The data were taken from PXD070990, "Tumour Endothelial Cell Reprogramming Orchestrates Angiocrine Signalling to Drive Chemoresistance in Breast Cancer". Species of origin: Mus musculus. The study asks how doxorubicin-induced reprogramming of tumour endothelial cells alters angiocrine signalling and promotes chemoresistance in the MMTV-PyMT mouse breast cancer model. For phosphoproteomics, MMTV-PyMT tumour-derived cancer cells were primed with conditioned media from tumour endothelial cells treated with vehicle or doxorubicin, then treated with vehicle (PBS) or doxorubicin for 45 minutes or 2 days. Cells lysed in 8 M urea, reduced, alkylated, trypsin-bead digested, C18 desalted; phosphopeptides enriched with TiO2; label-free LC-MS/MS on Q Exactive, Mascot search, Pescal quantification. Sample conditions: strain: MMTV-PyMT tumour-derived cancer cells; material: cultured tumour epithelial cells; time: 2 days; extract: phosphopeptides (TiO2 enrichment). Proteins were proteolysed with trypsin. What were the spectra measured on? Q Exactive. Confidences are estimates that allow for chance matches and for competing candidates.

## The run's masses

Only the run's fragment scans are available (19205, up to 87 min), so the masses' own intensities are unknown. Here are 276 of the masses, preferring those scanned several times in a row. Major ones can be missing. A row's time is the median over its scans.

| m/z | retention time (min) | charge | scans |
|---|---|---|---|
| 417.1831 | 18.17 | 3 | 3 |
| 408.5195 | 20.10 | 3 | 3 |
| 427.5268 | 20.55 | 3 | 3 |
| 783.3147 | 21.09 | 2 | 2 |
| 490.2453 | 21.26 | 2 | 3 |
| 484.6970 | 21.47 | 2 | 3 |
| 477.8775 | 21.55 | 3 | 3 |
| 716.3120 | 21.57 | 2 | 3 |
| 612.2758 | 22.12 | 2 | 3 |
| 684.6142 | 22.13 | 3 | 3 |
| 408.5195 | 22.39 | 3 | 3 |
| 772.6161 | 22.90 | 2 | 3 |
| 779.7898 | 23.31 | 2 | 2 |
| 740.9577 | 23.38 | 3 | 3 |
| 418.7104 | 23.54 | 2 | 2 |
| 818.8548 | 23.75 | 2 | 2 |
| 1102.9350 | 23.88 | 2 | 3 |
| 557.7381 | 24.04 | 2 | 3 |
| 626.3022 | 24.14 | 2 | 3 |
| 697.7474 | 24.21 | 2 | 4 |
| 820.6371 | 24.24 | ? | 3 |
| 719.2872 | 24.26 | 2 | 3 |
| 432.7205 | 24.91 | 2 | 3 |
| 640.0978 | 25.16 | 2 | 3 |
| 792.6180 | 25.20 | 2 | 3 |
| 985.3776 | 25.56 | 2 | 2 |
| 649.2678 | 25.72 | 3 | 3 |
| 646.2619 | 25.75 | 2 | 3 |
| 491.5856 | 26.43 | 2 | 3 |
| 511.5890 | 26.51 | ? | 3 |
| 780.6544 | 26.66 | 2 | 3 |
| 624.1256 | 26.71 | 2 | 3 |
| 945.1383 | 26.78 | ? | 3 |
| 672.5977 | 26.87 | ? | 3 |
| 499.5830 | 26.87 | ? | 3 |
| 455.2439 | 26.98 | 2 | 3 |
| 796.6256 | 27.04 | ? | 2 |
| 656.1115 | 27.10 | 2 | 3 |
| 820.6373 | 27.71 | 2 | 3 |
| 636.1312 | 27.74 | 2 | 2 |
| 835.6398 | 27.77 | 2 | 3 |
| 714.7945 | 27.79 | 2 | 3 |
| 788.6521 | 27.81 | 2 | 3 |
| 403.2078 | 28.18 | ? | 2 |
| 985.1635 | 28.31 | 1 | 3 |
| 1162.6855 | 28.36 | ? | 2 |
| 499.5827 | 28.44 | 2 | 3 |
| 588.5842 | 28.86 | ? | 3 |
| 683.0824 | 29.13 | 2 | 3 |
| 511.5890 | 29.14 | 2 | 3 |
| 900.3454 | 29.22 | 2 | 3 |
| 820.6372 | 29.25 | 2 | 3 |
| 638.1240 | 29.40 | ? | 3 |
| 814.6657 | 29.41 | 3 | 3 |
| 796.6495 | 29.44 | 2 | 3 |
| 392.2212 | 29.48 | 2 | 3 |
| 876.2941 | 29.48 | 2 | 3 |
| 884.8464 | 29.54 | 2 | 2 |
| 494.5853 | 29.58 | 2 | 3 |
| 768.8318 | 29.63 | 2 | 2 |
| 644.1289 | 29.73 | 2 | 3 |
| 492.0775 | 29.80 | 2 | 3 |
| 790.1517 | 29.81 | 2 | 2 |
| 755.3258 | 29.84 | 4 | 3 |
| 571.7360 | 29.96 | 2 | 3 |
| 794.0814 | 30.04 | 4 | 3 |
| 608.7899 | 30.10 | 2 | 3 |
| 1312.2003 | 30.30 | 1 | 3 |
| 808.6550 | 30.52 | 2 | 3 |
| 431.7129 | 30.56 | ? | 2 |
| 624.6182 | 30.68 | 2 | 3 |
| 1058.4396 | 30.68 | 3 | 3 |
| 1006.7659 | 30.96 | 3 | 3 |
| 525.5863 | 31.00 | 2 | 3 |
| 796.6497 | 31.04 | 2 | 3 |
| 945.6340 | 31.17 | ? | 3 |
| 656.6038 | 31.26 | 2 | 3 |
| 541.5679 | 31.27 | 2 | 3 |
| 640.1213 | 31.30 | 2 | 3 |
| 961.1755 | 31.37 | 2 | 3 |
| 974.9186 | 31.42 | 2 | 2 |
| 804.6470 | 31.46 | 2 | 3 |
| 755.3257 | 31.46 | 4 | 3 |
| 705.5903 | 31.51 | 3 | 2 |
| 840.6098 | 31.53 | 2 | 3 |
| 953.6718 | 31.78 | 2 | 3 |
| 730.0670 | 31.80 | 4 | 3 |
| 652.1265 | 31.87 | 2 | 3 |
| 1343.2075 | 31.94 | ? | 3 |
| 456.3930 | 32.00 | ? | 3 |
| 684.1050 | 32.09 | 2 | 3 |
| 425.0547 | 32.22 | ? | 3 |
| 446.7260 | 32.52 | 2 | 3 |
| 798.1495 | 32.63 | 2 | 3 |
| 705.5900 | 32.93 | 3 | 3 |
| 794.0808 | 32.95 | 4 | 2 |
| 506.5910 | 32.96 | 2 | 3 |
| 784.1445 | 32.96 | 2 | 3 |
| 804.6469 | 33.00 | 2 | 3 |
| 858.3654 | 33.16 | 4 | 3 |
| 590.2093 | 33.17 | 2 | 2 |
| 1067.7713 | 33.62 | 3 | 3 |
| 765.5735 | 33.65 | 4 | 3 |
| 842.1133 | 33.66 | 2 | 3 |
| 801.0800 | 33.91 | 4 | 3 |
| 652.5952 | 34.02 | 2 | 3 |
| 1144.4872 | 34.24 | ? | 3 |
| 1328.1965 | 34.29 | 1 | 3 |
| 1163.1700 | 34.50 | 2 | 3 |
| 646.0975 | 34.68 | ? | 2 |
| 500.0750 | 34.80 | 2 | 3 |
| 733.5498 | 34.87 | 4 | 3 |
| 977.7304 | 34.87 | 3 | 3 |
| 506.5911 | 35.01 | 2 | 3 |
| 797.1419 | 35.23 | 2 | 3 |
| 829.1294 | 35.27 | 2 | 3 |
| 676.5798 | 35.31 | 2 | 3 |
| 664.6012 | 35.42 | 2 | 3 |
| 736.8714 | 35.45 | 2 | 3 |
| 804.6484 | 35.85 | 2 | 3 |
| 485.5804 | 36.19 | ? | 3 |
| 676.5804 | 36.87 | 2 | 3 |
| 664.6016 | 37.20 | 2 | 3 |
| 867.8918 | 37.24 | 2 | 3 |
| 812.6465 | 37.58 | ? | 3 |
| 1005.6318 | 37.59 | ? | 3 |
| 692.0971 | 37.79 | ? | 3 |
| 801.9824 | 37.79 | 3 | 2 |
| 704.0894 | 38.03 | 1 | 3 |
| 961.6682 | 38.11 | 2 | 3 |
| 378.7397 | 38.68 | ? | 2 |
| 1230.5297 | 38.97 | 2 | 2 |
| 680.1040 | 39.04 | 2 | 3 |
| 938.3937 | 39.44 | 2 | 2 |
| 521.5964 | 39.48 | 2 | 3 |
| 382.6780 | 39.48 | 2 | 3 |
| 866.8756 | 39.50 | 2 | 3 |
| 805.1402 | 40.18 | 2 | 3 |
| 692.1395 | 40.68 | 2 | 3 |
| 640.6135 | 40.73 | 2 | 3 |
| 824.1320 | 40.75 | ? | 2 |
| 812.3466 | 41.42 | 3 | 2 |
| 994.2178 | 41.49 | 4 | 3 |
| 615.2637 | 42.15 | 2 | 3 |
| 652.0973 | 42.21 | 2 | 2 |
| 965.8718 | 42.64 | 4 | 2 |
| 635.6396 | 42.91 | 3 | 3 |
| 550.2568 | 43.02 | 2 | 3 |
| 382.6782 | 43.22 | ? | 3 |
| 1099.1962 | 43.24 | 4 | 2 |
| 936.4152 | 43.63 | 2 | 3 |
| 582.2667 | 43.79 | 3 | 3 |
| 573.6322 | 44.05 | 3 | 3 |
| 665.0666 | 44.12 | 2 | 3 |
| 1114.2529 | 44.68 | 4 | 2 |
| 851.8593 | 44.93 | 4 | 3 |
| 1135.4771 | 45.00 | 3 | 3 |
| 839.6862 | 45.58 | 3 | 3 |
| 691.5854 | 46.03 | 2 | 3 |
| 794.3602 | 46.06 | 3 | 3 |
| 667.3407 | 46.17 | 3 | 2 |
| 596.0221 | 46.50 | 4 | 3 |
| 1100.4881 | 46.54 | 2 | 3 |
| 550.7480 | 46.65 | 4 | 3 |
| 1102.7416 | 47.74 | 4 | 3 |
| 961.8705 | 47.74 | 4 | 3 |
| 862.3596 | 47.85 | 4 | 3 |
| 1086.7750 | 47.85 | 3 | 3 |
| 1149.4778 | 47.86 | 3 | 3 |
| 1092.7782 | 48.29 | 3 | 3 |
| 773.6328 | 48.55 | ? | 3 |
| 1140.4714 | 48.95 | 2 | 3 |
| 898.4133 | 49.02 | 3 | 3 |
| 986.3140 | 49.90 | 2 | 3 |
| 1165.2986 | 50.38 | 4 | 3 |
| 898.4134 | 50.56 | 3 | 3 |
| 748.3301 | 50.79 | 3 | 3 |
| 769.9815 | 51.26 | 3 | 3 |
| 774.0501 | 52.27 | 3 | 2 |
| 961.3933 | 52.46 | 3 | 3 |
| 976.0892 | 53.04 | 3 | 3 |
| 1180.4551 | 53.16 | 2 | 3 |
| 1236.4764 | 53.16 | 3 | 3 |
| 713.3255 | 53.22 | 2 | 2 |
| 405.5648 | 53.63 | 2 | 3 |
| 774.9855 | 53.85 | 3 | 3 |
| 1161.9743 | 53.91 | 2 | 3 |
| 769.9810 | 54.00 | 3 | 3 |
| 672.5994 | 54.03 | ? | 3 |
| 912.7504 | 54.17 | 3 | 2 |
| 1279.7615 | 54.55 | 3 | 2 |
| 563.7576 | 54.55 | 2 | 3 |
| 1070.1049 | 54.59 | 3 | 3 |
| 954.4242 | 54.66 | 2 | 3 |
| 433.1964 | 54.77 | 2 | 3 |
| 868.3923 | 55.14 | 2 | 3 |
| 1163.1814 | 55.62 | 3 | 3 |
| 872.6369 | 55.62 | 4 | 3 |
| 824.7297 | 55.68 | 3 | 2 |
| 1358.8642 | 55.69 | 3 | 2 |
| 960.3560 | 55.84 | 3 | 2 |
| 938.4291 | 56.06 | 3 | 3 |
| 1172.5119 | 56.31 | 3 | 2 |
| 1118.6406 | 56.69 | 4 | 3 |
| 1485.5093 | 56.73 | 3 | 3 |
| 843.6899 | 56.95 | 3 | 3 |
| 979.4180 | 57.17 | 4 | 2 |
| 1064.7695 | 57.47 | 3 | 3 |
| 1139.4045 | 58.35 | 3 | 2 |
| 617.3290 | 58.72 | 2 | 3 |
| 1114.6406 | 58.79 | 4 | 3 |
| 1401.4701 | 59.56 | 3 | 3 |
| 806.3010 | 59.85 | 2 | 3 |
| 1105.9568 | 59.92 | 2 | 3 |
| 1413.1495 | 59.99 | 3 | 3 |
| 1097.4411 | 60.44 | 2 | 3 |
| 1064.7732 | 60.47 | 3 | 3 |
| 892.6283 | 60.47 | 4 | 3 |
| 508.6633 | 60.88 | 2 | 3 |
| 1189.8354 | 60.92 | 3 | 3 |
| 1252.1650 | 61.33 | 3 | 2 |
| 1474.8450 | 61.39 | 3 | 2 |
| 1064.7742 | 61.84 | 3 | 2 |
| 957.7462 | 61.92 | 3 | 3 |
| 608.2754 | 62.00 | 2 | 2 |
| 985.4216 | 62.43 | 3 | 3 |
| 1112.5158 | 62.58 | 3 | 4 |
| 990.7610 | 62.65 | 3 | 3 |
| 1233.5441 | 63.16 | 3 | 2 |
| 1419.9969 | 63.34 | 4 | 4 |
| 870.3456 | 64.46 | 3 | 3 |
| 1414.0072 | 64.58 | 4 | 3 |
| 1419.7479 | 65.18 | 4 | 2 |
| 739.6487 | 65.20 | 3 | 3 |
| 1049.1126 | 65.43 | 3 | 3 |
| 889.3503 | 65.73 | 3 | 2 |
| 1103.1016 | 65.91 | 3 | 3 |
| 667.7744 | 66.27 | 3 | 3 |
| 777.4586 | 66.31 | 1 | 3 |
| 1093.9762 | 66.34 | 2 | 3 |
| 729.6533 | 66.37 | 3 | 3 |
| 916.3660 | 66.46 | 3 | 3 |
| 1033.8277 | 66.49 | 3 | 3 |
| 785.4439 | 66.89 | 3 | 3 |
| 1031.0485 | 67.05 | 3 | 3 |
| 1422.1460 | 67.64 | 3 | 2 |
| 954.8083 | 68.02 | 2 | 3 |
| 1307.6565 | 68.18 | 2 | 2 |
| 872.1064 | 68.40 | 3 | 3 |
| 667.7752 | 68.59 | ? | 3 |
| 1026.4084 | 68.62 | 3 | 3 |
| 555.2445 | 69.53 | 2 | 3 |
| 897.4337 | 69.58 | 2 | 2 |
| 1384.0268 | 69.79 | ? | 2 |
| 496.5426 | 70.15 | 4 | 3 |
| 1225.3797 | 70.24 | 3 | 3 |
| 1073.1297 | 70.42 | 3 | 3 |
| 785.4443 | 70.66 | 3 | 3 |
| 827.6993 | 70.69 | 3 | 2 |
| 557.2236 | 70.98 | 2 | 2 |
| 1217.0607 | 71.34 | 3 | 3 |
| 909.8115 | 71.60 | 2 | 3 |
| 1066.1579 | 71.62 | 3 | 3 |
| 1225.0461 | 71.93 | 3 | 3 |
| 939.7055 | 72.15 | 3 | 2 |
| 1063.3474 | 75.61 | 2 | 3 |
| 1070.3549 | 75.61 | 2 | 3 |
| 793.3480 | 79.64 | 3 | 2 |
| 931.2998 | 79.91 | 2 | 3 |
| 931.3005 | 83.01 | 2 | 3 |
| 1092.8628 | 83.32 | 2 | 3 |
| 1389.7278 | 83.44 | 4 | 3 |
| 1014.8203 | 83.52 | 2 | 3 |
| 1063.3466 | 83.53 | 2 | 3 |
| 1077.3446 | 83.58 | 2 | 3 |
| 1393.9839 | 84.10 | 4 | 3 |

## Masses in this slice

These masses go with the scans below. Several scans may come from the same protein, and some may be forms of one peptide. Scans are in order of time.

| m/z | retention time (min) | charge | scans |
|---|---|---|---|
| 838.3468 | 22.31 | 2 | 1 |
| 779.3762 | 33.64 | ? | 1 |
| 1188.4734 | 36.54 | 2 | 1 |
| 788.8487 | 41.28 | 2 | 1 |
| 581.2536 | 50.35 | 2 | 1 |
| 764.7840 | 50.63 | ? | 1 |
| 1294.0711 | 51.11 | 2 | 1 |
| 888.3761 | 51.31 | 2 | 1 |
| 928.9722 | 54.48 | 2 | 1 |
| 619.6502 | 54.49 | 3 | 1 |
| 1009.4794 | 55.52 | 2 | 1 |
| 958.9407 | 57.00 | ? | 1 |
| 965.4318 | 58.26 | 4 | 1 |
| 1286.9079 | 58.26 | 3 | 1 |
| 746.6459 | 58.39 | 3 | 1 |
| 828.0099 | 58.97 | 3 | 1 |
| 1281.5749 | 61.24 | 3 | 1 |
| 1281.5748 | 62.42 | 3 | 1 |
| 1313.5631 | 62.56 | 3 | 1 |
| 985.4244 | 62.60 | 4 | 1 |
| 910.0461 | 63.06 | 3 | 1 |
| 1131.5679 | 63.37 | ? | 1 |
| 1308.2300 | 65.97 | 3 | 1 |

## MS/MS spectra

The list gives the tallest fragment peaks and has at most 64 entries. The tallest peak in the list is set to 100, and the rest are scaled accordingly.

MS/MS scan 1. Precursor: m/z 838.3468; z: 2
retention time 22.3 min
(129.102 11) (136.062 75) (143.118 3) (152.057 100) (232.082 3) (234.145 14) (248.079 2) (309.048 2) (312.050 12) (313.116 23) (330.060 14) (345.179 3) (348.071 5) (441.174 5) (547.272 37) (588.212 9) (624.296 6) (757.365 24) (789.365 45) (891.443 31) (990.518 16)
Fragment assignments:
ion	m/z
y2	234.145
y5	547.272
y8	891.443
y9	990.518
y1-H2O	129.102
y3-H2O	345.179
y11-H2O²⁺	624.296
b3-H3PO4	313.116
b4-H3PO4	441.174
b5-H3PO4	588.212
precursor-H3PO4²⁺	789.365
Sequences that fit: {"S[Phospho]NEQM[Oxidation]VSEKPSESK": "90%"}
Protein: Calpastatin (Cast, P51125)

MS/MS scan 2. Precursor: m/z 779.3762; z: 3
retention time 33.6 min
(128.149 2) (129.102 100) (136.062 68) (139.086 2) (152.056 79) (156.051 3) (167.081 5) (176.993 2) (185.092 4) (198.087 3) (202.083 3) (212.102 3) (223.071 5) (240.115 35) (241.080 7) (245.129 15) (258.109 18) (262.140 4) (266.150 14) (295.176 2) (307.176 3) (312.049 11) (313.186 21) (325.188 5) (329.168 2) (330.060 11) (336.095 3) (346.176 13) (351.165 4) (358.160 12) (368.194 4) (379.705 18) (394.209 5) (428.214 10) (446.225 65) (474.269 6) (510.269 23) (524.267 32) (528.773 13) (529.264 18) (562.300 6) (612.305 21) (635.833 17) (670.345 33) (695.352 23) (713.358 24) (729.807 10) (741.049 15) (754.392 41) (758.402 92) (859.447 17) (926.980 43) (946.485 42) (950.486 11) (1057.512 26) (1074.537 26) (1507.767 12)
Fragment assignments:
ion	m/z
y2	262.140
y4	446.225
y7	758.402
y7²⁺	379.705
y8	859.447
y9	946.485
y10	1074.537
y12²⁺	635.833
b2	258.109
y1-H2O	129.102
y4-H2O	428.214
y10-NH3	1057.512
y10-H2O²⁺	528.773
y10-NH3²⁺	529.264
y13-H3PO4²⁺	670.345
y15-H3PO4	1507.767
y15-H3PO4²⁺	754.392
y18-H3PO4²⁺	926.980
b2-NH3	241.080
b3-H2O	368.194
b3-NH3²⁺	185.092
b5-H2O	612.305
b6-H2O	713.358
int. PF	245.129
int. PSK-H2O	295.176
int. PSK	313.186
int. PVQ	325.188
int. PAS[Phospho]	336.095
int. PFT	346.176
int. KPFT	474.269
Sequences that fit: {"EQKPFTPAS[Phospho]PVQSTPSKPSDK": "99%"}
Protein: Calpastatin (Cast, P51125)

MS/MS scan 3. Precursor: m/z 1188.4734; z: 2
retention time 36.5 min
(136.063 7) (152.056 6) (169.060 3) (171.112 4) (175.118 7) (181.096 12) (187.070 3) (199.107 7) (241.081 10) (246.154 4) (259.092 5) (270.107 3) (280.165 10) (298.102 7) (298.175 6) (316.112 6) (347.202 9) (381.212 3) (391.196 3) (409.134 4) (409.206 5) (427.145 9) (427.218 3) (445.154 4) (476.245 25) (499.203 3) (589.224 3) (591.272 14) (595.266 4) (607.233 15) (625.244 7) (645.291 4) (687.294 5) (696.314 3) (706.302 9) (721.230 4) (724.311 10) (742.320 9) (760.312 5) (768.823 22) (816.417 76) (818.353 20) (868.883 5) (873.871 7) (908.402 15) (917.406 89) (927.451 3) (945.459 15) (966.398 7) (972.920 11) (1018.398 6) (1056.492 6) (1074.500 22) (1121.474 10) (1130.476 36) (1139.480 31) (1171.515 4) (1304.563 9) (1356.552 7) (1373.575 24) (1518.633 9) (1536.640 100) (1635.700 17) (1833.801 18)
Fragment assignments:
ion	m/z
y1	175.118
y2	246.154
y3	347.202
y4	476.245
y5	591.272
y7	816.417
y8	945.459
y9	1074.500
y10²⁺	595.266
y11	1304.563
y16²⁺	966.398
b2	187.070
b3	316.112
b4	445.154
b7	742.320
y8-H2O	927.451
y9-H2O	1056.492
y10-H2O	1171.515
y12-H3PO4	1373.575
y12-H3PO4²⁺	687.294
y13-H3PO4	1536.640
y13-H3PO4²⁺	768.823
y14-H3PO4	1635.700
y14-H3PO4²⁺	818.353
y15-H3PO4²⁺	868.883
y16-H3PO4	1833.801
y16-H3PO4²⁺	917.406
b2-H2O	169.060
b3-H2O	298.102
b4-H2O	427.145
b6-H2O	625.244
b7-H2O	724.311
precursor-H3PO4²⁺	1139.480
int. PT-CO	171.112
int. PT-H2O	181.096
int. PT	199.107
int. EE-H2O	241.081
int. EE	259.092
int. PTV-H2O	280.165
int. PTV	298.175
int. EPTV	427.218
Sequences that fit: {"EGEEPTVYS[Phospho]DDEEPKDETAR": "99%"}
Protein: Membrane-associated progesterone receptor component 1 (Pgrmc1, O55022)

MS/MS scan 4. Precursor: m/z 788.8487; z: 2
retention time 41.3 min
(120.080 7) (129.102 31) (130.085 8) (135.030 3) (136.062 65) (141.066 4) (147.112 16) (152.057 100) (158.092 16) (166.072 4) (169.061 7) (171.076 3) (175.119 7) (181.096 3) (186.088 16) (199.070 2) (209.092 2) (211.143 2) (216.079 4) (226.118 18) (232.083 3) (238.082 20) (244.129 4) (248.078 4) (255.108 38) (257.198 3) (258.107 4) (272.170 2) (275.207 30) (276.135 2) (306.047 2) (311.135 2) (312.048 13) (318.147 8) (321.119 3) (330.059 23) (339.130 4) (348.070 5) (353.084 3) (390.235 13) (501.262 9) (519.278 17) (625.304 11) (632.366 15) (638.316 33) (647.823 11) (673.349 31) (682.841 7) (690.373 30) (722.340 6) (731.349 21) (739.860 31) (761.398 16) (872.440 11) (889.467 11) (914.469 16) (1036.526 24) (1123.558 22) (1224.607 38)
Fragment assignments:
ion	m/z
y1	147.112
y2	275.207
y3	390.235
y4	519.278
y5	632.366
y6	761.398
y7	889.467
y8	1036.526
y9	1123.558
y10	1224.607
b2	186.088
b3	353.084
y1-H2O	129.102
y1-NH3	130.085
y2-H2O	257.198
y4-H2O	501.262
y7-NH3	872.440
y12-H3PO4²⁺	682.841
b2-NH3	169.061
b3-H3PO4	255.108
a2	158.092
precursor-H3PO4²⁺	739.860
int. DK	244.129
int. QE	258.107
int. FQ	276.135
immonium F	120.080
Sequences that fit: {"NAS[Phospho]TSFQELEDKK": "99%"}
Protein: DnaJ homolog subfamily C member 2 (Dnajc2, P54103)

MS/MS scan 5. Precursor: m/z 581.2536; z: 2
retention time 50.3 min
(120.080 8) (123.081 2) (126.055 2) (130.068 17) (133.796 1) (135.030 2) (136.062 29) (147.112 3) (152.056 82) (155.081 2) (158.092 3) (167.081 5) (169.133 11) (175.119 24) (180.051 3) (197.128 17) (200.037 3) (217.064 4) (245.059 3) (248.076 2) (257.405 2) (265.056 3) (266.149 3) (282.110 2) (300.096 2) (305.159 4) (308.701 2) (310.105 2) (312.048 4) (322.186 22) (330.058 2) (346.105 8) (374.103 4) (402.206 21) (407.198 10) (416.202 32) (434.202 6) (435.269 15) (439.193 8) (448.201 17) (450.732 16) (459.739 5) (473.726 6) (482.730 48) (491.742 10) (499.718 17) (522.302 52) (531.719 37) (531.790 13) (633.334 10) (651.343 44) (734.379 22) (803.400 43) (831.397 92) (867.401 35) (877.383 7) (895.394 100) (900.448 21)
Fragment assignments:
ion	m/z
y1	175.119
y2	322.186
y3	435.269
y4	522.302
y5	651.343
y8²⁺	531.719
b2	197.128
y1-NH3	158.092
y2-NH3	305.159
y5-H2O	633.334
y6-CH4SO	734.379
y7-H3PO4	867.401
y7-H3PO4²⁺	434.202
y8-H3PO4²⁺	482.730
y8-CH4SO²⁺	499.718
b3-H3PO4	266.149
a2	169.133
immonium F	120.080
Sequences that fit: {"VPS[Phospho]M[Oxidation]ESLFR": "99%"}
Protein: Golgin subfamily A member 4 (Golga4, Q91VW5)

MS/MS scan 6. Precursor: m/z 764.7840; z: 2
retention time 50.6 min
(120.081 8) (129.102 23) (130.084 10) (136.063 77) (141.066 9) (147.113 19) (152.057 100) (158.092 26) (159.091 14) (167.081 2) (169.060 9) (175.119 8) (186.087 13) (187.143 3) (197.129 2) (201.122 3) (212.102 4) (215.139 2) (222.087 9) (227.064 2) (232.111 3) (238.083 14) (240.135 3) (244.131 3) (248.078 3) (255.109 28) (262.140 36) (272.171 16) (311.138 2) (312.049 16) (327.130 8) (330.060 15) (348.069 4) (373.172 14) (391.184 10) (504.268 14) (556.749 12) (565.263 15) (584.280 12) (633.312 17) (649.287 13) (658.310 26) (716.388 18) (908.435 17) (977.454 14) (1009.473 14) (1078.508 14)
Fragment assignments:
ion	m/z
y1	147.113
y2	262.140
y3	391.184
y4	504.268
y5	633.312
y7	908.435
b2	186.087
y1-H2O	129.102
y1-NH3	130.084
y2-H2O	244.131
y3-H2O	373.172
y8-H3PO4	977.454
y9-H3PO4	1078.508
b2-NH3	169.060
b3-H3PO4	255.109
a2	158.092
immonium F	120.081
Sequences that fit: {"NAS[Phospho]TS[Phospho]FQELEDK": "95%"}
Protein: DnaJ homolog subfamily C member 2 (Dnajc2, P54103)

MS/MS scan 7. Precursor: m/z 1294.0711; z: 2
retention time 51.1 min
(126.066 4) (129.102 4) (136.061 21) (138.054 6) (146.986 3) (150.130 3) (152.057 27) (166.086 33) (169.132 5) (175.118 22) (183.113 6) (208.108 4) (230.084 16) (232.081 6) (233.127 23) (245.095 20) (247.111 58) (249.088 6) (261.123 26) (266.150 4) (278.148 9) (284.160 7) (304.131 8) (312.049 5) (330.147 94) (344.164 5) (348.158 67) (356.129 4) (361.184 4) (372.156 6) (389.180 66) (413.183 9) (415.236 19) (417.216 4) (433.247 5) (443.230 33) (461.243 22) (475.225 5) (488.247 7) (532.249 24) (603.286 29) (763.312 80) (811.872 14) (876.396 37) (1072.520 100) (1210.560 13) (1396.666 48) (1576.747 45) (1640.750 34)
Fragment assignments:
ion	m/z
y1	175.118
y4	475.225
y5	532.249
y6	603.286
y7	763.312
y8	876.396
y10	1072.520
b2	247.111
b3	348.158
b4	461.243
y14-H3PO4	1396.666
y16-H3PO4	1640.750
b2-CH4SO	183.113
b3-CH4SO	284.160
b3-H2O	330.147
b4-H2O	443.230
a4	433.247
int. PY-CO	233.127
int. PM[Oxidation]	245.095
int. M[Oxidation]T	249.088
int. PY	261.123
int. PYQ	389.180
int. PM[Oxidation]PA	413.183
Sequences that fit: {"VM[Oxidation]TIPYQPM[Oxidation]PASS[Phospho]PVIC[Carbamidomethyl]AGGQDR": "85%", "VM[Oxidation]TIPYQPM[Oxidation]PAS[Phospho]SPVIC[Carbamidomethyl]AGGQDR": "10%"}
Protein: Poly(rC)-binding protein 1 (Pcbp1, P60335)

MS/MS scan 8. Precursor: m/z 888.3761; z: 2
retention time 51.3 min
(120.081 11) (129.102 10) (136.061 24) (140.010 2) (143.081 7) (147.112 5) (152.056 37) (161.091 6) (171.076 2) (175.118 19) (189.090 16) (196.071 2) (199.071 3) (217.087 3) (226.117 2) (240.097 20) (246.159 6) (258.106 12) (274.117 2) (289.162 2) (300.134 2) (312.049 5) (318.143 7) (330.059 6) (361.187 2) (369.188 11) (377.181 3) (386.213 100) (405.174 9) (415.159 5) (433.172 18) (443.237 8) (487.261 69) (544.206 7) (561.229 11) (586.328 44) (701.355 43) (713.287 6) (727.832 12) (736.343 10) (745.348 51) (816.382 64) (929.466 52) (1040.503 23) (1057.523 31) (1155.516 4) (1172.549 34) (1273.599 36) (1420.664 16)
Fragment assignments:
ion	m/z
y1	175.118
y2	289.162
y3	386.213
y4	487.261
y5	586.328
y6	701.355
y7	816.382
y8	929.466
y9	1057.523
y10	1172.549
y11	1273.599
y12	1420.664
y3-NH3	369.188
y9-NH3	1040.503
y10-NH3	1155.516
y13-H3PO4²⁺	745.348
b2-H2O	171.076
b3-H3PO4	258.106
b4-H3PO4	405.174
a2	161.091
immonium F	120.081
Sequences that fit: {"TSS[Phospho]FTDQLDDVTPNR": "95%"}
Protein: Golgin subfamily A member 4 (Golga4, Q91VW5)

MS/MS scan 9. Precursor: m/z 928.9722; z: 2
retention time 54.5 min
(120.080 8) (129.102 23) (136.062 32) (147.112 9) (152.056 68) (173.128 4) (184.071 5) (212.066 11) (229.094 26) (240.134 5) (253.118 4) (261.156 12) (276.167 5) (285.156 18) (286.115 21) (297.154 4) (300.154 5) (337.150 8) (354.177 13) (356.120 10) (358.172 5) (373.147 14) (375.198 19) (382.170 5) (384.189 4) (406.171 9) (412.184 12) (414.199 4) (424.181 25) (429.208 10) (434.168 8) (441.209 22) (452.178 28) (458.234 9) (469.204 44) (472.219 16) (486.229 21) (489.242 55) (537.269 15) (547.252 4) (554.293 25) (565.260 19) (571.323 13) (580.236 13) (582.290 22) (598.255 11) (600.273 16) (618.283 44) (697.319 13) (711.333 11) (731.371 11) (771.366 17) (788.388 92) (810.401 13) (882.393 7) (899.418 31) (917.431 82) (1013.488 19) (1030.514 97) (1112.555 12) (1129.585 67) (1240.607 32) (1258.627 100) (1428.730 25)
Fragment assignments:
ion	m/z
y1	147.112
y2	261.156
y3	375.198
y4	489.242
y5	618.283
y6	731.371
y7	788.388
y8	917.431
y9	1030.514
y10	1129.585
y11	1258.627
y13	1428.730
b4	429.208
b5	486.229
y1-H2O	129.102
y3-NH3	358.172
y4-NH3	472.219
y5-H2O	600.273
y7-NH3	771.366
y8-H2O	899.418
y9-NH3	1013.488
y10-NH3	1112.555
y11-H2O	1240.607
b3-H2O	297.154
b4-NH3	412.184
b5-NH3	469.204
b6-NH3	582.290
b7-NH3	711.333
b8-NH3	810.401
a2	173.128
a5	458.234
int. NN	229.094
int. NGI	285.156
int. NNG	286.115
int. GIE	300.154
int. SNNG	373.147
int. NGIE	414.199
Sequences that fit: {"LSNNGIEVIEGLENNNK": "99%"}
Protein: Protein phosphatase 1 regulatory subunit 7 (Ppp1r7, Q3UM45)

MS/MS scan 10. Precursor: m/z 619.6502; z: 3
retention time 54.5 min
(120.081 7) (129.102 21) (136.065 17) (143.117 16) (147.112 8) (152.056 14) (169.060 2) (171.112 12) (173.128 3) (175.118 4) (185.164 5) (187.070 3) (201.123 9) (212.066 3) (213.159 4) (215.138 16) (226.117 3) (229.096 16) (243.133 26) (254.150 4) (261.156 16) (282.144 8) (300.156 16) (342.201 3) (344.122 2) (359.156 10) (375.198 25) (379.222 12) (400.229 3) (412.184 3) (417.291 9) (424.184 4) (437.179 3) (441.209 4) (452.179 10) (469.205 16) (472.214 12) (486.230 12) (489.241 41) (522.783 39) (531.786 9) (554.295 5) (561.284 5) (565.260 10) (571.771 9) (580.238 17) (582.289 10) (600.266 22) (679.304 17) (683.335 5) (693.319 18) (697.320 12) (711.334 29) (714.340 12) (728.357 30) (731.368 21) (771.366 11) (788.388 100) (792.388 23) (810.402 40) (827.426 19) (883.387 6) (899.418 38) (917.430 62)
Same neutral mass as scan 9, at another charge and at about the same time. Recurring here: that scan's b5, y1, y2, y3, y4, y6, y7 and y8.
Fragment assignments:
ion	m/z
y1	147.112
y2	261.156
y3	375.198
y4	489.241
y6	731.368
y7	788.388
y8	917.430
b2	201.123
b5	486.230
b7	728.357
b8	827.426
y1-H2O	129.102
y4-NH3	472.214
y6-NH3	714.340
y7-NH3	771.366
y8-H2O	899.418
b4-NH3	412.184
b5-NH3	469.205
b6-NH3	582.289
b7-NH3	711.334
b8-NH3	810.402
a2	173.128
int. GI-CO	143.117
int. EG-H2O	169.060
int. GI	171.112
int. VI-CO	185.164
int. EG	187.070
int. VI	213.159
int. IE-CO	215.138
int. IE	243.133
int. GIE-H2O	282.144
int. GIE	300.156
int. IEV	342.201
Sequences that fit: {"LSNNGIEVIEGLENNNK": "99%"}
Protein: Protein phosphatase 1 regulatory subunit 7 (Ppp1r7, Q3UM45)

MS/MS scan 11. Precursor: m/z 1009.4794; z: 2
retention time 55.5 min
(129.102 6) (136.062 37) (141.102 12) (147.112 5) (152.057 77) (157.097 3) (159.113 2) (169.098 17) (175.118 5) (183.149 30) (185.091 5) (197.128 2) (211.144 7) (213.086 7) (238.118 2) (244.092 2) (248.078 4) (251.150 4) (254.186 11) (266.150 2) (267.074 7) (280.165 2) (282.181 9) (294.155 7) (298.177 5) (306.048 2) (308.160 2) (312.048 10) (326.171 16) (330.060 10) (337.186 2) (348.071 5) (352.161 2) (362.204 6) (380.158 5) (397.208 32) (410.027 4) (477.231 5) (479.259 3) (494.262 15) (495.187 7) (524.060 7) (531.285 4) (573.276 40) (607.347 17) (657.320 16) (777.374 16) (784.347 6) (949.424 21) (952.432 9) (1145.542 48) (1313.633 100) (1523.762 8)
Fragment assignments:
ion	m/z
y1	147.112
y4	362.204
y5	477.231
y8	777.374
y10	949.424
y12	1145.542
y12²⁺	573.276
y14	1313.633
y14²⁺	657.320
y16	1523.762
b2	267.074
b3	380.158
b4	495.187
y1-H2O	129.102
b2-H3PO4	169.098
b3-H3PO4	282.181
b4-H3PO4	397.208
b5-H3PO4	494.262
b6-H3PO4	607.347
a3	352.161
int. VG	157.097
int. PI-CO	183.149
int. DP-CO	185.091
int. PV	197.128
int. PI	211.144
int. DP	213.086
int. PAP	266.150
int. IDP	326.171
Sequences that fit: {"S[Phospho]VIDPIPAPVGDSNVDSGAK": "99%"}
Protein: Serine/threonine-protein kinase PAK 2 (Pak2, Q8CIN4)

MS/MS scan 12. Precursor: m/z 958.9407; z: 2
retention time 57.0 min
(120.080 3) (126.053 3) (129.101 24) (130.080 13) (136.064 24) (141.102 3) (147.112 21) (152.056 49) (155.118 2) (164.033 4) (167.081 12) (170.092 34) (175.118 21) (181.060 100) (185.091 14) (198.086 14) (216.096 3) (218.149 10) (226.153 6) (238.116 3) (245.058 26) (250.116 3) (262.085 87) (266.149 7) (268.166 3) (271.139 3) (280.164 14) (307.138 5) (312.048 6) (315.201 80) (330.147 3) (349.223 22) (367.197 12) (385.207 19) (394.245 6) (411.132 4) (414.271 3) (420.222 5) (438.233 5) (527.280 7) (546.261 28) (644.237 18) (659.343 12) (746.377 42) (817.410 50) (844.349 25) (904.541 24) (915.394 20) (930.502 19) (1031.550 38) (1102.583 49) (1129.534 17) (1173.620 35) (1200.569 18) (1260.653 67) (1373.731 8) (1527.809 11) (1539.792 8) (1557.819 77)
Fragment assignments:
ion	m/z
y1	175.118
y6	644.237
y8	844.349
y9	915.394
y11	1129.534
y12	1200.569
b2	262.085
y3-H2O	411.132
y6-H3PO4	546.261
y7-H3PO4	659.343
y8-H3PO4	746.377
y9-H3PO4	817.410
y10-H3PO4	930.502
y11-H3PO4	1031.550
y12-H3PO4	1102.583
y13-H3PO4	1173.620
y14-H3PO4	1260.653
y15-H3PO4	1373.731
y17-H3PO4	1557.819
b2-CH4SO	198.086
b2-NH3	245.058
int. PS-H2O	167.081
int. PS	185.091
int. GGT	216.096
int. PSLS	385.207
int. PSLSAA	527.280
Sequences that fit: {"NM[Oxidation]PSLSAATLASLGGTSS[Phospho]R": "50%", "NM[Oxidation]PSLSAATLASLGGTS[Phospho]SR": "30%", "NM[Oxidation]PSLSAATLASLGGT[Phospho]SSR": "15%"}
Protein: Leucine-rich repeat flightless-interacting protein 1 (Lrrfip1, Q3UZ39)

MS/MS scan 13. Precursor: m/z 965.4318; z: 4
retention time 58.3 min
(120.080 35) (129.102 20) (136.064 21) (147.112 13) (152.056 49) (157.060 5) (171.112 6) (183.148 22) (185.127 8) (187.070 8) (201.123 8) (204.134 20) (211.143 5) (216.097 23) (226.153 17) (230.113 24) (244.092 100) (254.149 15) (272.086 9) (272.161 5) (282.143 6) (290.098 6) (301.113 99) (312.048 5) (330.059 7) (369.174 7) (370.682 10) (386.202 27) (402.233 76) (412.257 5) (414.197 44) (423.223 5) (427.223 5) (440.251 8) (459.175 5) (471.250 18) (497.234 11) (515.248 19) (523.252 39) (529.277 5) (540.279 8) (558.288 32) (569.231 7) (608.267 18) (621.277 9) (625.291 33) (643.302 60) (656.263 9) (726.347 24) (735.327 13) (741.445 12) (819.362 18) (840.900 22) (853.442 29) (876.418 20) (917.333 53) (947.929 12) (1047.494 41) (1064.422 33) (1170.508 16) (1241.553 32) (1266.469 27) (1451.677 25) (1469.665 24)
Fragment assignments:
ion	m/z
y1	147.112
y2	204.134
y4	402.233
y5	569.231
y6	656.263
y8	917.333
y8²⁺	459.175
y11	1266.469
b2	244.092
b3	301.113
b4	414.197
b5	515.248
b6	643.302
b8	853.442
b20²⁺	1047.494
y1-H2O	129.102
y5-H3PO4	471.250
y6-H3PO4	558.288
y8-H3PO4	819.362
b5-H2O	497.234
b6-H2O	625.291
a2	216.097
a4	386.202
int. GI	171.112
int. PL-CO	183.148
int. AI	185.127
int. EG	187.070
int. LS	201.123
int. PL	211.143
int. PK	226.153
int. TQ	230.113
int. GIT-H2O	254.149
int. SSD-H2O	272.086
int. GIT	272.161
int. SSD	290.098
int. PLPD	423.223
int. ITQP	440.251
immonium F	120.080
Sequences that fit: {"NEGITQPLPDSPKPM[Oxidation]GTDQAIDALSSDFTC[Carbamidomethyl]SS[Phospho]PTGK": "90%"}
Protein: Calpastatin (Cast, P51125)

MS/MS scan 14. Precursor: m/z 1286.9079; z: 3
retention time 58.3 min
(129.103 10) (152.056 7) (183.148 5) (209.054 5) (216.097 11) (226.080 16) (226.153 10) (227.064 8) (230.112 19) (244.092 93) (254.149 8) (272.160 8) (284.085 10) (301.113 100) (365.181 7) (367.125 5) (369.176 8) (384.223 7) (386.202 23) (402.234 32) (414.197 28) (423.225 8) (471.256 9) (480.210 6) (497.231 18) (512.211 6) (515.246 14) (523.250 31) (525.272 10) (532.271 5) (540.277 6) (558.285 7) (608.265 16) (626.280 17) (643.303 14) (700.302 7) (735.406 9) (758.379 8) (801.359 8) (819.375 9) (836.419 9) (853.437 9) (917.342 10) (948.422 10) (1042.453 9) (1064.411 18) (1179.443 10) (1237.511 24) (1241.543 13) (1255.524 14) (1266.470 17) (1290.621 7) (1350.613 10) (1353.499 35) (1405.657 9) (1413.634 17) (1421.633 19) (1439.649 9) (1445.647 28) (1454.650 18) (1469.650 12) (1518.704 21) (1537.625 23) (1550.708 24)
The same neutral mass as scan 13, in a different charge state and at about the same time. Recurring here: scan 13's b3, b4, b5, b6, b8, y4, y8 and y11.
Fragment assignments:
ion	m/z
y4	402.234
y8	917.342
y9	1064.411
y10	1179.443
y11	1266.470
y12	1353.499
y14	1537.625
b2	244.092
b3	301.113
b4	414.197
b5	515.246
b6	643.303
b8	853.437
y1-H2O	129.103
y4-H2O	384.223
y5-H3PO4	471.256
y6-H3PO4	558.285
y12-H3PO4	1255.524
y14-H3PO4	1439.649
y28-H3PO4²⁺	1454.650
b2-H2O	226.080
b2-NH3	227.064
b3-NH3	284.085
b5-H2O	497.231
b6-NH3	626.280
b8-NH3	836.419
a2	216.097
a4	386.202
int. PK	226.153
int. TQ	230.112
int. GIT-H2O	254.149
int. GIT	272.160
int. PLPD	423.225
Sequences that fit: {"NEGITQPLPDSPKPM[Oxidation]GTDQAIDALSSDFTC[Carbamidomethyl]SS[Phospho]PTGK": "85%", "other": "15%"}
Protein: Calpastatin (Cast, P51125)

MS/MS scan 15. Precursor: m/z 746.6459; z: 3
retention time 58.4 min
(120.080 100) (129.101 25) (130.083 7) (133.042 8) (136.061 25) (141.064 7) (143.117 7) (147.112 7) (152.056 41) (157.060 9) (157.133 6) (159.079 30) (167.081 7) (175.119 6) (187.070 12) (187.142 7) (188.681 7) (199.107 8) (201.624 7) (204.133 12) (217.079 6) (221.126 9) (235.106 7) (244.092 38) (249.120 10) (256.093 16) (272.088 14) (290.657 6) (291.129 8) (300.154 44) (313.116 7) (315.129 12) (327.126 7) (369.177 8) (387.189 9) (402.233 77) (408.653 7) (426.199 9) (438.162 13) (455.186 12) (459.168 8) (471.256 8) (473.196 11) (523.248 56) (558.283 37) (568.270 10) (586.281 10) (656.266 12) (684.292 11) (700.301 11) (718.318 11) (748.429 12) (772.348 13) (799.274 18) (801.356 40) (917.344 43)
Compared with scan 13, this peptide measures about 1620.78 Da lighter. Recurring here: that scan's y1, y2, y4, y6, y8 and y8²⁺.
Fragment assignments:
ion	m/z
y1	147.112
y2	204.133
y4	402.233
y4²⁺	201.624
y6	656.266
y7²⁺	408.653
y8	917.344
y8²⁺	459.168
b2	159.079
b5	473.196
b6	586.281
b8	772.348
y1-H2O	129.101
y5-H3PO4	471.256
y6-H3PO4	558.283
y7-H3PO4	718.318
y7-NH3	799.274
b2-H2O	141.064
b3-H2O	256.093
b5-H2O	455.186
b6-H2O	568.270
b7-NH3	684.292
int. DA	187.070
int. PT	199.107
int. DQ	244.092
int. AID	300.154
int. DQA	315.129
int. DALS	387.189
immonium F	120.080
immonium C(cam)	133.042
Sequences that fit: {"GTDQAIDALSSDFTC[Carbamidomethyl]SS[Phospho]PTGK": "95%", "GTDQAIDALSSDFTC[Carbamidomethyl]S[Phospho]SPTGK": "5%"}
Protein: Calpastatin (Cast, P51125)

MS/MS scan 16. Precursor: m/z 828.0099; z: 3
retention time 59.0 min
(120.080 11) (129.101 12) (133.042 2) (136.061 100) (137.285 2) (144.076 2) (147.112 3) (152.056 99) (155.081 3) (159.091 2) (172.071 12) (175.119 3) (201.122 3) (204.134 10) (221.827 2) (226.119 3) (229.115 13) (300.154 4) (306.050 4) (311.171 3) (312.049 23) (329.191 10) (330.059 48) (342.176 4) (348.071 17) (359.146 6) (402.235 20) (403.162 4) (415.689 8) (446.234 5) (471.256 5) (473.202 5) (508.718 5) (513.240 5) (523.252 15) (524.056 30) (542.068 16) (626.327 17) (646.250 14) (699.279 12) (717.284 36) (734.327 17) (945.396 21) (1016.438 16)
Against scan 13, this peptide measures about 1376.69 Da lighter. The peaks in common include that scan's y1, y2 and y4.
Fragment assignments:
ion	m/z
y1	147.112
y2	204.134
y4	402.235
b4	403.162
b6	646.250
b7	717.284
b9	945.396
b10	1016.438
y1-H2O	129.101
y5-H3PO4	471.256
b7-H2O	699.279
int. AID	300.154
immonium F	120.080
immonium C(cam)	133.042
Sequences that fit: {"PM[Oxidation]GTDQAIDALSSDFTC[Carbamidomethyl]SS[Phospho]PTGK": "80%", "other": "20%"}
Protein: Calpastatin (Cast, P51125), if the peptide is right

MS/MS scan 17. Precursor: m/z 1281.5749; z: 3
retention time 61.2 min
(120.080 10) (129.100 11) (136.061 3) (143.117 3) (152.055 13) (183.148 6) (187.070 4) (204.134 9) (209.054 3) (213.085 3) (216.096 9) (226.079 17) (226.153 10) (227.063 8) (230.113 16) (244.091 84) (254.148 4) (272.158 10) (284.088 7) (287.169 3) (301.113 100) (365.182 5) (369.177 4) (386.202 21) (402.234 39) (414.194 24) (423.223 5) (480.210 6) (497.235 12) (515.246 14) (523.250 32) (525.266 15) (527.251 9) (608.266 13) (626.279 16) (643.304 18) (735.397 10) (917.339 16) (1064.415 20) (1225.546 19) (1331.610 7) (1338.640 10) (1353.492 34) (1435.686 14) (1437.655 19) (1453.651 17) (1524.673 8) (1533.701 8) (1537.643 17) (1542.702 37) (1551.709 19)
Against scan 13, this peptide measures about 16.00 Da lighter. Shared peaks include that scan's b2, b3, b4, b5, b6, y2, y4 and y8.
Fragment assignments:
ion	m/z
y2	204.134
y4	402.234
y8	917.339
y9	1064.415
y12	1353.492
y14	1537.643
b2	244.091
b3	301.113
b4	414.194
b5	515.246
b6	643.304
y1-H2O	129.100
y3-H2O	287.169
y30-H3PO4²⁺	1551.709
b2-H2O	226.079
b2-NH3	227.063
b3-NH3	284.088
b5-H2O	497.235
b6-NH3	626.279
a2	216.096
a4	386.202
int. EG	187.070
int. PD	213.085
int. PK	226.153
int. TQ	230.113
int. GIT-H2O	254.148
int. GIT	272.158
int. PLPD	423.223
int. PDSPK	525.266
immonium F	120.080
Sequences that fit: {"NEGITQPLPDSPKPMGTDQAIDALSSDFTC[Carbamidomethyl]SS[Phospho]PTGK": "70%", "NEGITQPLPDSPKPMGTDQAIDALSSDFTC[Carbamidomethyl]S[Phospho]SPTGK": "15%", "other": "15%"}
Protein: Calpastatin (Cast, P51125)

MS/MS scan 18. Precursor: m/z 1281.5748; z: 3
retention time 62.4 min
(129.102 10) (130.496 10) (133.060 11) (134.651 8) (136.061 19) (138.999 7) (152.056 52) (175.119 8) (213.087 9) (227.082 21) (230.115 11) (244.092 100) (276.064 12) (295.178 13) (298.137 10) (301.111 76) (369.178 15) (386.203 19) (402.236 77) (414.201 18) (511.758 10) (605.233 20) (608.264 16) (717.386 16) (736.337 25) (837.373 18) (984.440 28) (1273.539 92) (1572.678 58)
Against scan 13, the neutral mass is about 16.00 Da lighter. Recurring here: that scan's b2, b3, b4 and y4.
Fragment assignments:
ion	m/z
y4	402.236
y7	736.337
y8	837.373
y9	984.440
y12	1273.539
y15	1572.678
b2	244.092
b3	301.111
b4	414.201
y1-H2O	129.102
a4	386.203
int. PD	213.087
int. TQ	230.115
int. PDS[Phospho]PK	605.233
Sequences that fit: {"NEGITQPLPDS[Phospho]PKPMGTDQAIDALSSDFTC[Carbamidomethyl]SSPTGK": "75%", "NEGITQPLPDSPKPMGT[Phospho]DQAIDALSSDFTC[Carbamidomethyl]SSPTGK": "10%", "other": "15%"}
Protein: Calpastatin (Cast, P51125)

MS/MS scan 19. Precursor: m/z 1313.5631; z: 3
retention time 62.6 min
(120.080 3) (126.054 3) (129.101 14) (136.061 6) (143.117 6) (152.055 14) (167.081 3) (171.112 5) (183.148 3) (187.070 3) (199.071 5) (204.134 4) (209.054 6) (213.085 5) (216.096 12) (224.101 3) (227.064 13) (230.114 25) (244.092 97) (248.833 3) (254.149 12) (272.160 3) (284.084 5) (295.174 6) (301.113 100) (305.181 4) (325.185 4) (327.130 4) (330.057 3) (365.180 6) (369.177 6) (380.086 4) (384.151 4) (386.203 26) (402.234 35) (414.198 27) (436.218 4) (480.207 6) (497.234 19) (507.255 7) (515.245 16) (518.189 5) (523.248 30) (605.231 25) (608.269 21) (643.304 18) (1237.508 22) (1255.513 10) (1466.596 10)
Compared with scan 14, the neutral mass is about 79.97 Da heavier. Shared peaks include scan 14's b2, b3, b4, b5, b6 and y4.
Fragment assignments:
ion	m/z
y2	204.134
y3	305.181
y4	402.234
y13	1466.596
b2	244.092
b3	301.113
b4	414.198
b5	515.245
b6	643.304
y1-H2O	129.101
y12-H3PO4	1255.513
b2-NH3	227.064
b3-NH3	284.084
b5-H2O	497.234
a2	216.096
a4	386.203
int. GI-CO	143.117
int. GI	171.112
int. EG	187.070
int. PD	213.085
int. TQ	230.114
int. GIT-H2O	254.149
int. GIT	272.160
int. PDS[Phospho]	380.086
int. PM[Oxidation]GTD	518.189
int. PDS[Phospho]PK	605.231
immonium F	120.080
Sequences that fit: {"NEGITQPLPDS[Phospho]PKPM[Oxidation]GTDQAIDALSSDFTC[Carbamidomethyl]SS[Phospho]PTGK": "50%", "NEGITQPLPDS[Phospho]PKPM[Oxidation]GTDQAIDALSSDFTC[Carbamidomethyl]S[Phospho]SPTGK": "15%", "other": "35%"}
Protein: Calpastatin (Cast, P51125), if the peptide is right

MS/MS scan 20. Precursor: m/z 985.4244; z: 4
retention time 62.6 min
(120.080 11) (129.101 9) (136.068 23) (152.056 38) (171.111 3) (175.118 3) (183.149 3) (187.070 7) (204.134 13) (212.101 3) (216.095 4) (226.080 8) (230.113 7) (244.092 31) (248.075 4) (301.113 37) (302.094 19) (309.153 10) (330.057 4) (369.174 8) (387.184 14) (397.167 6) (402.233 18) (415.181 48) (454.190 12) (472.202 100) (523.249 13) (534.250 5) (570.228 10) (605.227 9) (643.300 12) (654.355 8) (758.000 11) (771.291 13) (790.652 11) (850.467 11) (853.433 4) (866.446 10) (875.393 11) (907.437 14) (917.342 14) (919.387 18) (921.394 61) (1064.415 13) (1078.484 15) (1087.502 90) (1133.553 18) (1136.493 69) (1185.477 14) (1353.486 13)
Compared with scan 14, the neutral mass is about 79.97 Da heavier. Recurring here: that scan's b2, b3, b6, b8, y4, y8, y9 and y12.
Fragment assignments:
ion	m/z
y2	204.134
y4	402.233
y8	917.342
y9	1064.415
y12	1353.486
b2	244.092
b3	301.113
b6	643.300
b8	853.433
y1-H2O	129.101
b2-H2O	226.080
b4-NH3	397.167
b17-H2O²⁺	921.394
b20-H2O²⁺	1078.484
a2	216.095
int. DALS	387.184
int. PDS[Phospho]PK	605.227
immonium F	120.080
Sequences that fit: {"NEGITQPLPDS[Phospho]PKPM[Oxidation]GTDQAIDALSSDFTC[Carbamidomethyl]SS[Phospho]PTGK": "55%", "NEGITQPLPDS[Phospho]PKPM[Oxidation]GTDQAIDALSSDFTC[Carbamidomethyl]S[Phospho]SPTGK": "15%", "NEGITQPLPDSPKPM[Oxidation]GT[Phospho]DQAIDALSSDFTC[Carbamidomethyl]SS[Phospho]PTGK": "5%", "other": "25%"}
Protein: Calpastatin (Cast, P51125), if the peptide is right

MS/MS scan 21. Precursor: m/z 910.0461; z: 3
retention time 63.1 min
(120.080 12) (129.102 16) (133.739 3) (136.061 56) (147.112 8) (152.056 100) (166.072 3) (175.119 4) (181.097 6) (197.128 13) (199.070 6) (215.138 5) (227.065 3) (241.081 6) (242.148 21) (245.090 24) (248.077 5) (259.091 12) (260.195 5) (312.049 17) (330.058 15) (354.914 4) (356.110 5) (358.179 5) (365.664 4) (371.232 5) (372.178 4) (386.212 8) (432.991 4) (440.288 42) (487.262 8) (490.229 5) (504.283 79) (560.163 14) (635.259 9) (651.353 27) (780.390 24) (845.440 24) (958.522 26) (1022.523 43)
Fragment assignments:
ion	m/z
y1	147.112
y2	260.195
y4	504.283
y5	651.353
y6	780.390
y8	1022.523
b3	371.232
y1-H2O	129.102
y4-CH4SO	440.288
y4-NH3	487.262
y7-CH4SO	845.440
y8-CH4SO	958.522
int. PM[Oxidation]L	358.179
int. EEL	372.178
immonium F	120.080
Sequences that fit: {"KELS[Phospho]EES[Phospho]EDEELQLEEFPM[Oxidation]LK": "90%"}
Protein: DnaJ homolog subfamily C member 2 (Dnajc2, P54103)

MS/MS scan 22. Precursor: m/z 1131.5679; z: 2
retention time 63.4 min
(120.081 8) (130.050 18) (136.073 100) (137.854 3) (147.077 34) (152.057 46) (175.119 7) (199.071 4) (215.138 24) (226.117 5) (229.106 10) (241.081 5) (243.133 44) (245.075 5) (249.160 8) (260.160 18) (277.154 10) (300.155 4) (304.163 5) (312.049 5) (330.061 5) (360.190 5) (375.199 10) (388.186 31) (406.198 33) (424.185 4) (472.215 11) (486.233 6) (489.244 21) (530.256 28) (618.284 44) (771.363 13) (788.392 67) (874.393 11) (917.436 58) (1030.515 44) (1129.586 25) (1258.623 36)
Relative to scan 9, the neutral mass is about 405.19 Da heavier. Shared peaks include scan 9's y3, y4, y5, y7, y8, y9, y10 and y11.
Fragment assignments:
ion	m/z
y3	375.199
y4	489.244
y5	618.284
y7	788.392
y8	917.436
y9	1030.515
y10	1129.586
y11	1258.623
b2	243.133
b3	406.198
y4-NH3	472.215
y7-NH3	771.363
b3-H2O	388.186
b8-NH3	874.393
a2	215.138
int. LY-CO	249.160
int. LY	277.154
int. GIE	300.155
immonium Y	136.073
Sequences that fit: {"ELYLSNNGIEVIEGLENNNK": "99%"}
Protein: Protein phosphatase 1 regulatory subunit 7 (Ppp1r7, Q3UM45)

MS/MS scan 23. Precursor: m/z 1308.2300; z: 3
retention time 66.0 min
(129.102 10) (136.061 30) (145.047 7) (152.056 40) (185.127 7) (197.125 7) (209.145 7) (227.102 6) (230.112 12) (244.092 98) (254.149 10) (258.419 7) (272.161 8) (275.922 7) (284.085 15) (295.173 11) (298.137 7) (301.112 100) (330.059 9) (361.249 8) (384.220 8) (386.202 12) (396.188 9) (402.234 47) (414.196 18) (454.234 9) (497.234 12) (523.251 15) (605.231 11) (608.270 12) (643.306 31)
Fragment assignments:
ion	m/z
y4	402.234
b2	244.092
b3	301.112
b4	414.196
b6	643.306
y1-H2O	129.102
y4-H2O	384.220
b3-NH3	284.085
b4-H2O	396.188
b5-H2O	497.234
a4	386.202
int. AI	185.127
int. TQ	230.112
int. GIT-H2O	254.149
int. GIT	272.161
int. PDS[Phospho]PK	605.231
Sequences that fit: {"NEGITQPLPDS[Phospho]PKPMGTDQAIDALSSDFTC[Carbamidomethyl]SS[Phospho]PTGK": "20%", "NEGITQPLPDSPKPMGTDQAIDALS[Phospho]SDFTC[Carbamidomethyl]SS[Phospho]PTGK": "5%", "NEGITQPLPDSPKPMGTDQAIDALSS[Phospho]DFTC[Carbamidomethyl]SS[Phospho]PTGK": "5%", "other": "70%"}
Protein: Calpastatin (Cast, P51125), if the peptide is right

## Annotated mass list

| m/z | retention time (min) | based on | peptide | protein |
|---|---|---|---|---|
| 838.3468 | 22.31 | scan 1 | S[Phospho]NEQM[Oxidation]VSEKPSESK | Cast |
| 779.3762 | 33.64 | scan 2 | EQKPFTPAS[Phospho]PVQSTPSKPSDK | Cast |
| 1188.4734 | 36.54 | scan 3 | EGEEPTVYS[Phospho]DDEEPKDETAR | Pgrmc1 |
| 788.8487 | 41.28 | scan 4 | NAS[Phospho]TSFQELEDKK | Dnajc2 |
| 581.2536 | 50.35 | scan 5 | VPS[Phospho]M[Oxidation]ESLFR | Golga4 |
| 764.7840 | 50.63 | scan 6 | NAS[Phospho]TS[Phospho]FQELEDK | Dnajc2 |
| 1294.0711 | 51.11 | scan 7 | VM[Oxidation]TIPYQPM[Oxidation]PASS[Phospho]PVIC[Carbamidomethyl]AGGQDR (site uncertain) | Pcbp1 |
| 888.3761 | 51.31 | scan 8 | TSS[Phospho]FTDQLDDVTPNR | Golga4 |
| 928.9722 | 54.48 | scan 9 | LSNNGIEVIEGLENNNK | Ppp1r7 |
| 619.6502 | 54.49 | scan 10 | LSNNGIEVIEGLENNNK | Ppp1r7 |
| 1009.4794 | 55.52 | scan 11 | S[Phospho]VIDPIPAPVGDSNVDSGAK | Pak2 |
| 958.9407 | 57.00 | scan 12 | NM[Oxidation]PSLSAATLASLGGTSS[Phospho]R (site uncertain) | Lrrfip1 |
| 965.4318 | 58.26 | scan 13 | NEGITQPLPDSPKPM[Oxidation]GTDQAIDALSSDFTC[Carbamidomethyl]SS[Phospho]PTGK | Cast |
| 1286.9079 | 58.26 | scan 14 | NEGITQPLPDSPKPM[Oxidation]GTDQAIDALSSDFTC[Carbamidomethyl]SS[Phospho]PTGK | Cast |
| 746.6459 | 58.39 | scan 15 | GTDQAIDALSSDFTC[Carbamidomethyl]SS[Phospho]PTGK (site uncertain) | Cast |
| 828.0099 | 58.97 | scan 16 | PM[Oxidation]GTDQAIDALSSDFTC[Carbamidomethyl]SS[Phospho]PTGK (uncertain) | Cast, if the peptide is right |
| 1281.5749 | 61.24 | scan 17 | NEGITQPLPDSPKPMGTDQAIDALSSDFTC[Carbamidomethyl]SS[Phospho]PTGK (site uncertain) | Cast |
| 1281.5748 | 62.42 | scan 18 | NEGITQPLPDS[Phospho]PKPMGTDQAIDALSSDFTC[Carbamidomethyl]SSPTGK (site uncertain) | Cast |
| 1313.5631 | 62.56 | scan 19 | NEGITQPLPDS[Phospho]PKPM[Oxidation]GTDQAIDALSSDFTC[Carbamidomethyl]SS[Phospho]PTGK (uncertain) | Cast, if the peptide is right |
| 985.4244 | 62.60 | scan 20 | NEGITQPLPDS[Phospho]PKPM[Oxidation]GTDQAIDALSSDFTC[Carbamidomethyl]SS[Phospho]PTGK (uncertain) | Cast, if the peptide is right |
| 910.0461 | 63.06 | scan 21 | KELS[Phospho]EES[Phospho]EDEELQLEEFPM[Oxidation]LK | Dnajc2 |
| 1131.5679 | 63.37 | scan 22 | ELYLSNNGIEVIEGLENNNK | Ppp1r7 |
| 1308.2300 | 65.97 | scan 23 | NEGITQPLPDS[Phospho]PKPMGTDQAIDALSSDFTC[Carbamidomethyl]SS[Phospho]PTGK (only a guess) | Cast, if the peptide is right |

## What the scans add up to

- Scans 1, 2, 13, 14, 15, 17 and 18: 4 peptides of Calpastatin (Cast, P51125). These scans cover residues 165-178, 211-231 and 293-328 of its 788 residues. Scans 16, 19, 20 and 23 may belong here too.
- Scans 4, 6 and 21: 3 peptides of DnaJ homolog subfamily C member 2 (Dnajc2, P54103). These scans cover residues 45-77 of its 621 residues.
- Scans 5 and 8: 2 peptides of Golgin subfamily A member 4 (Golga4, Q91VW5). These scans cover residues 39-53 and 91-99 of its 2238 residues.
- Scans 9, 10 and 22: 2 peptides of Protein phosphatase 1 regulatory subunit 7 (Ppp1r7, Q3UM45). These scans cover residues 257-276 of its 361 residues.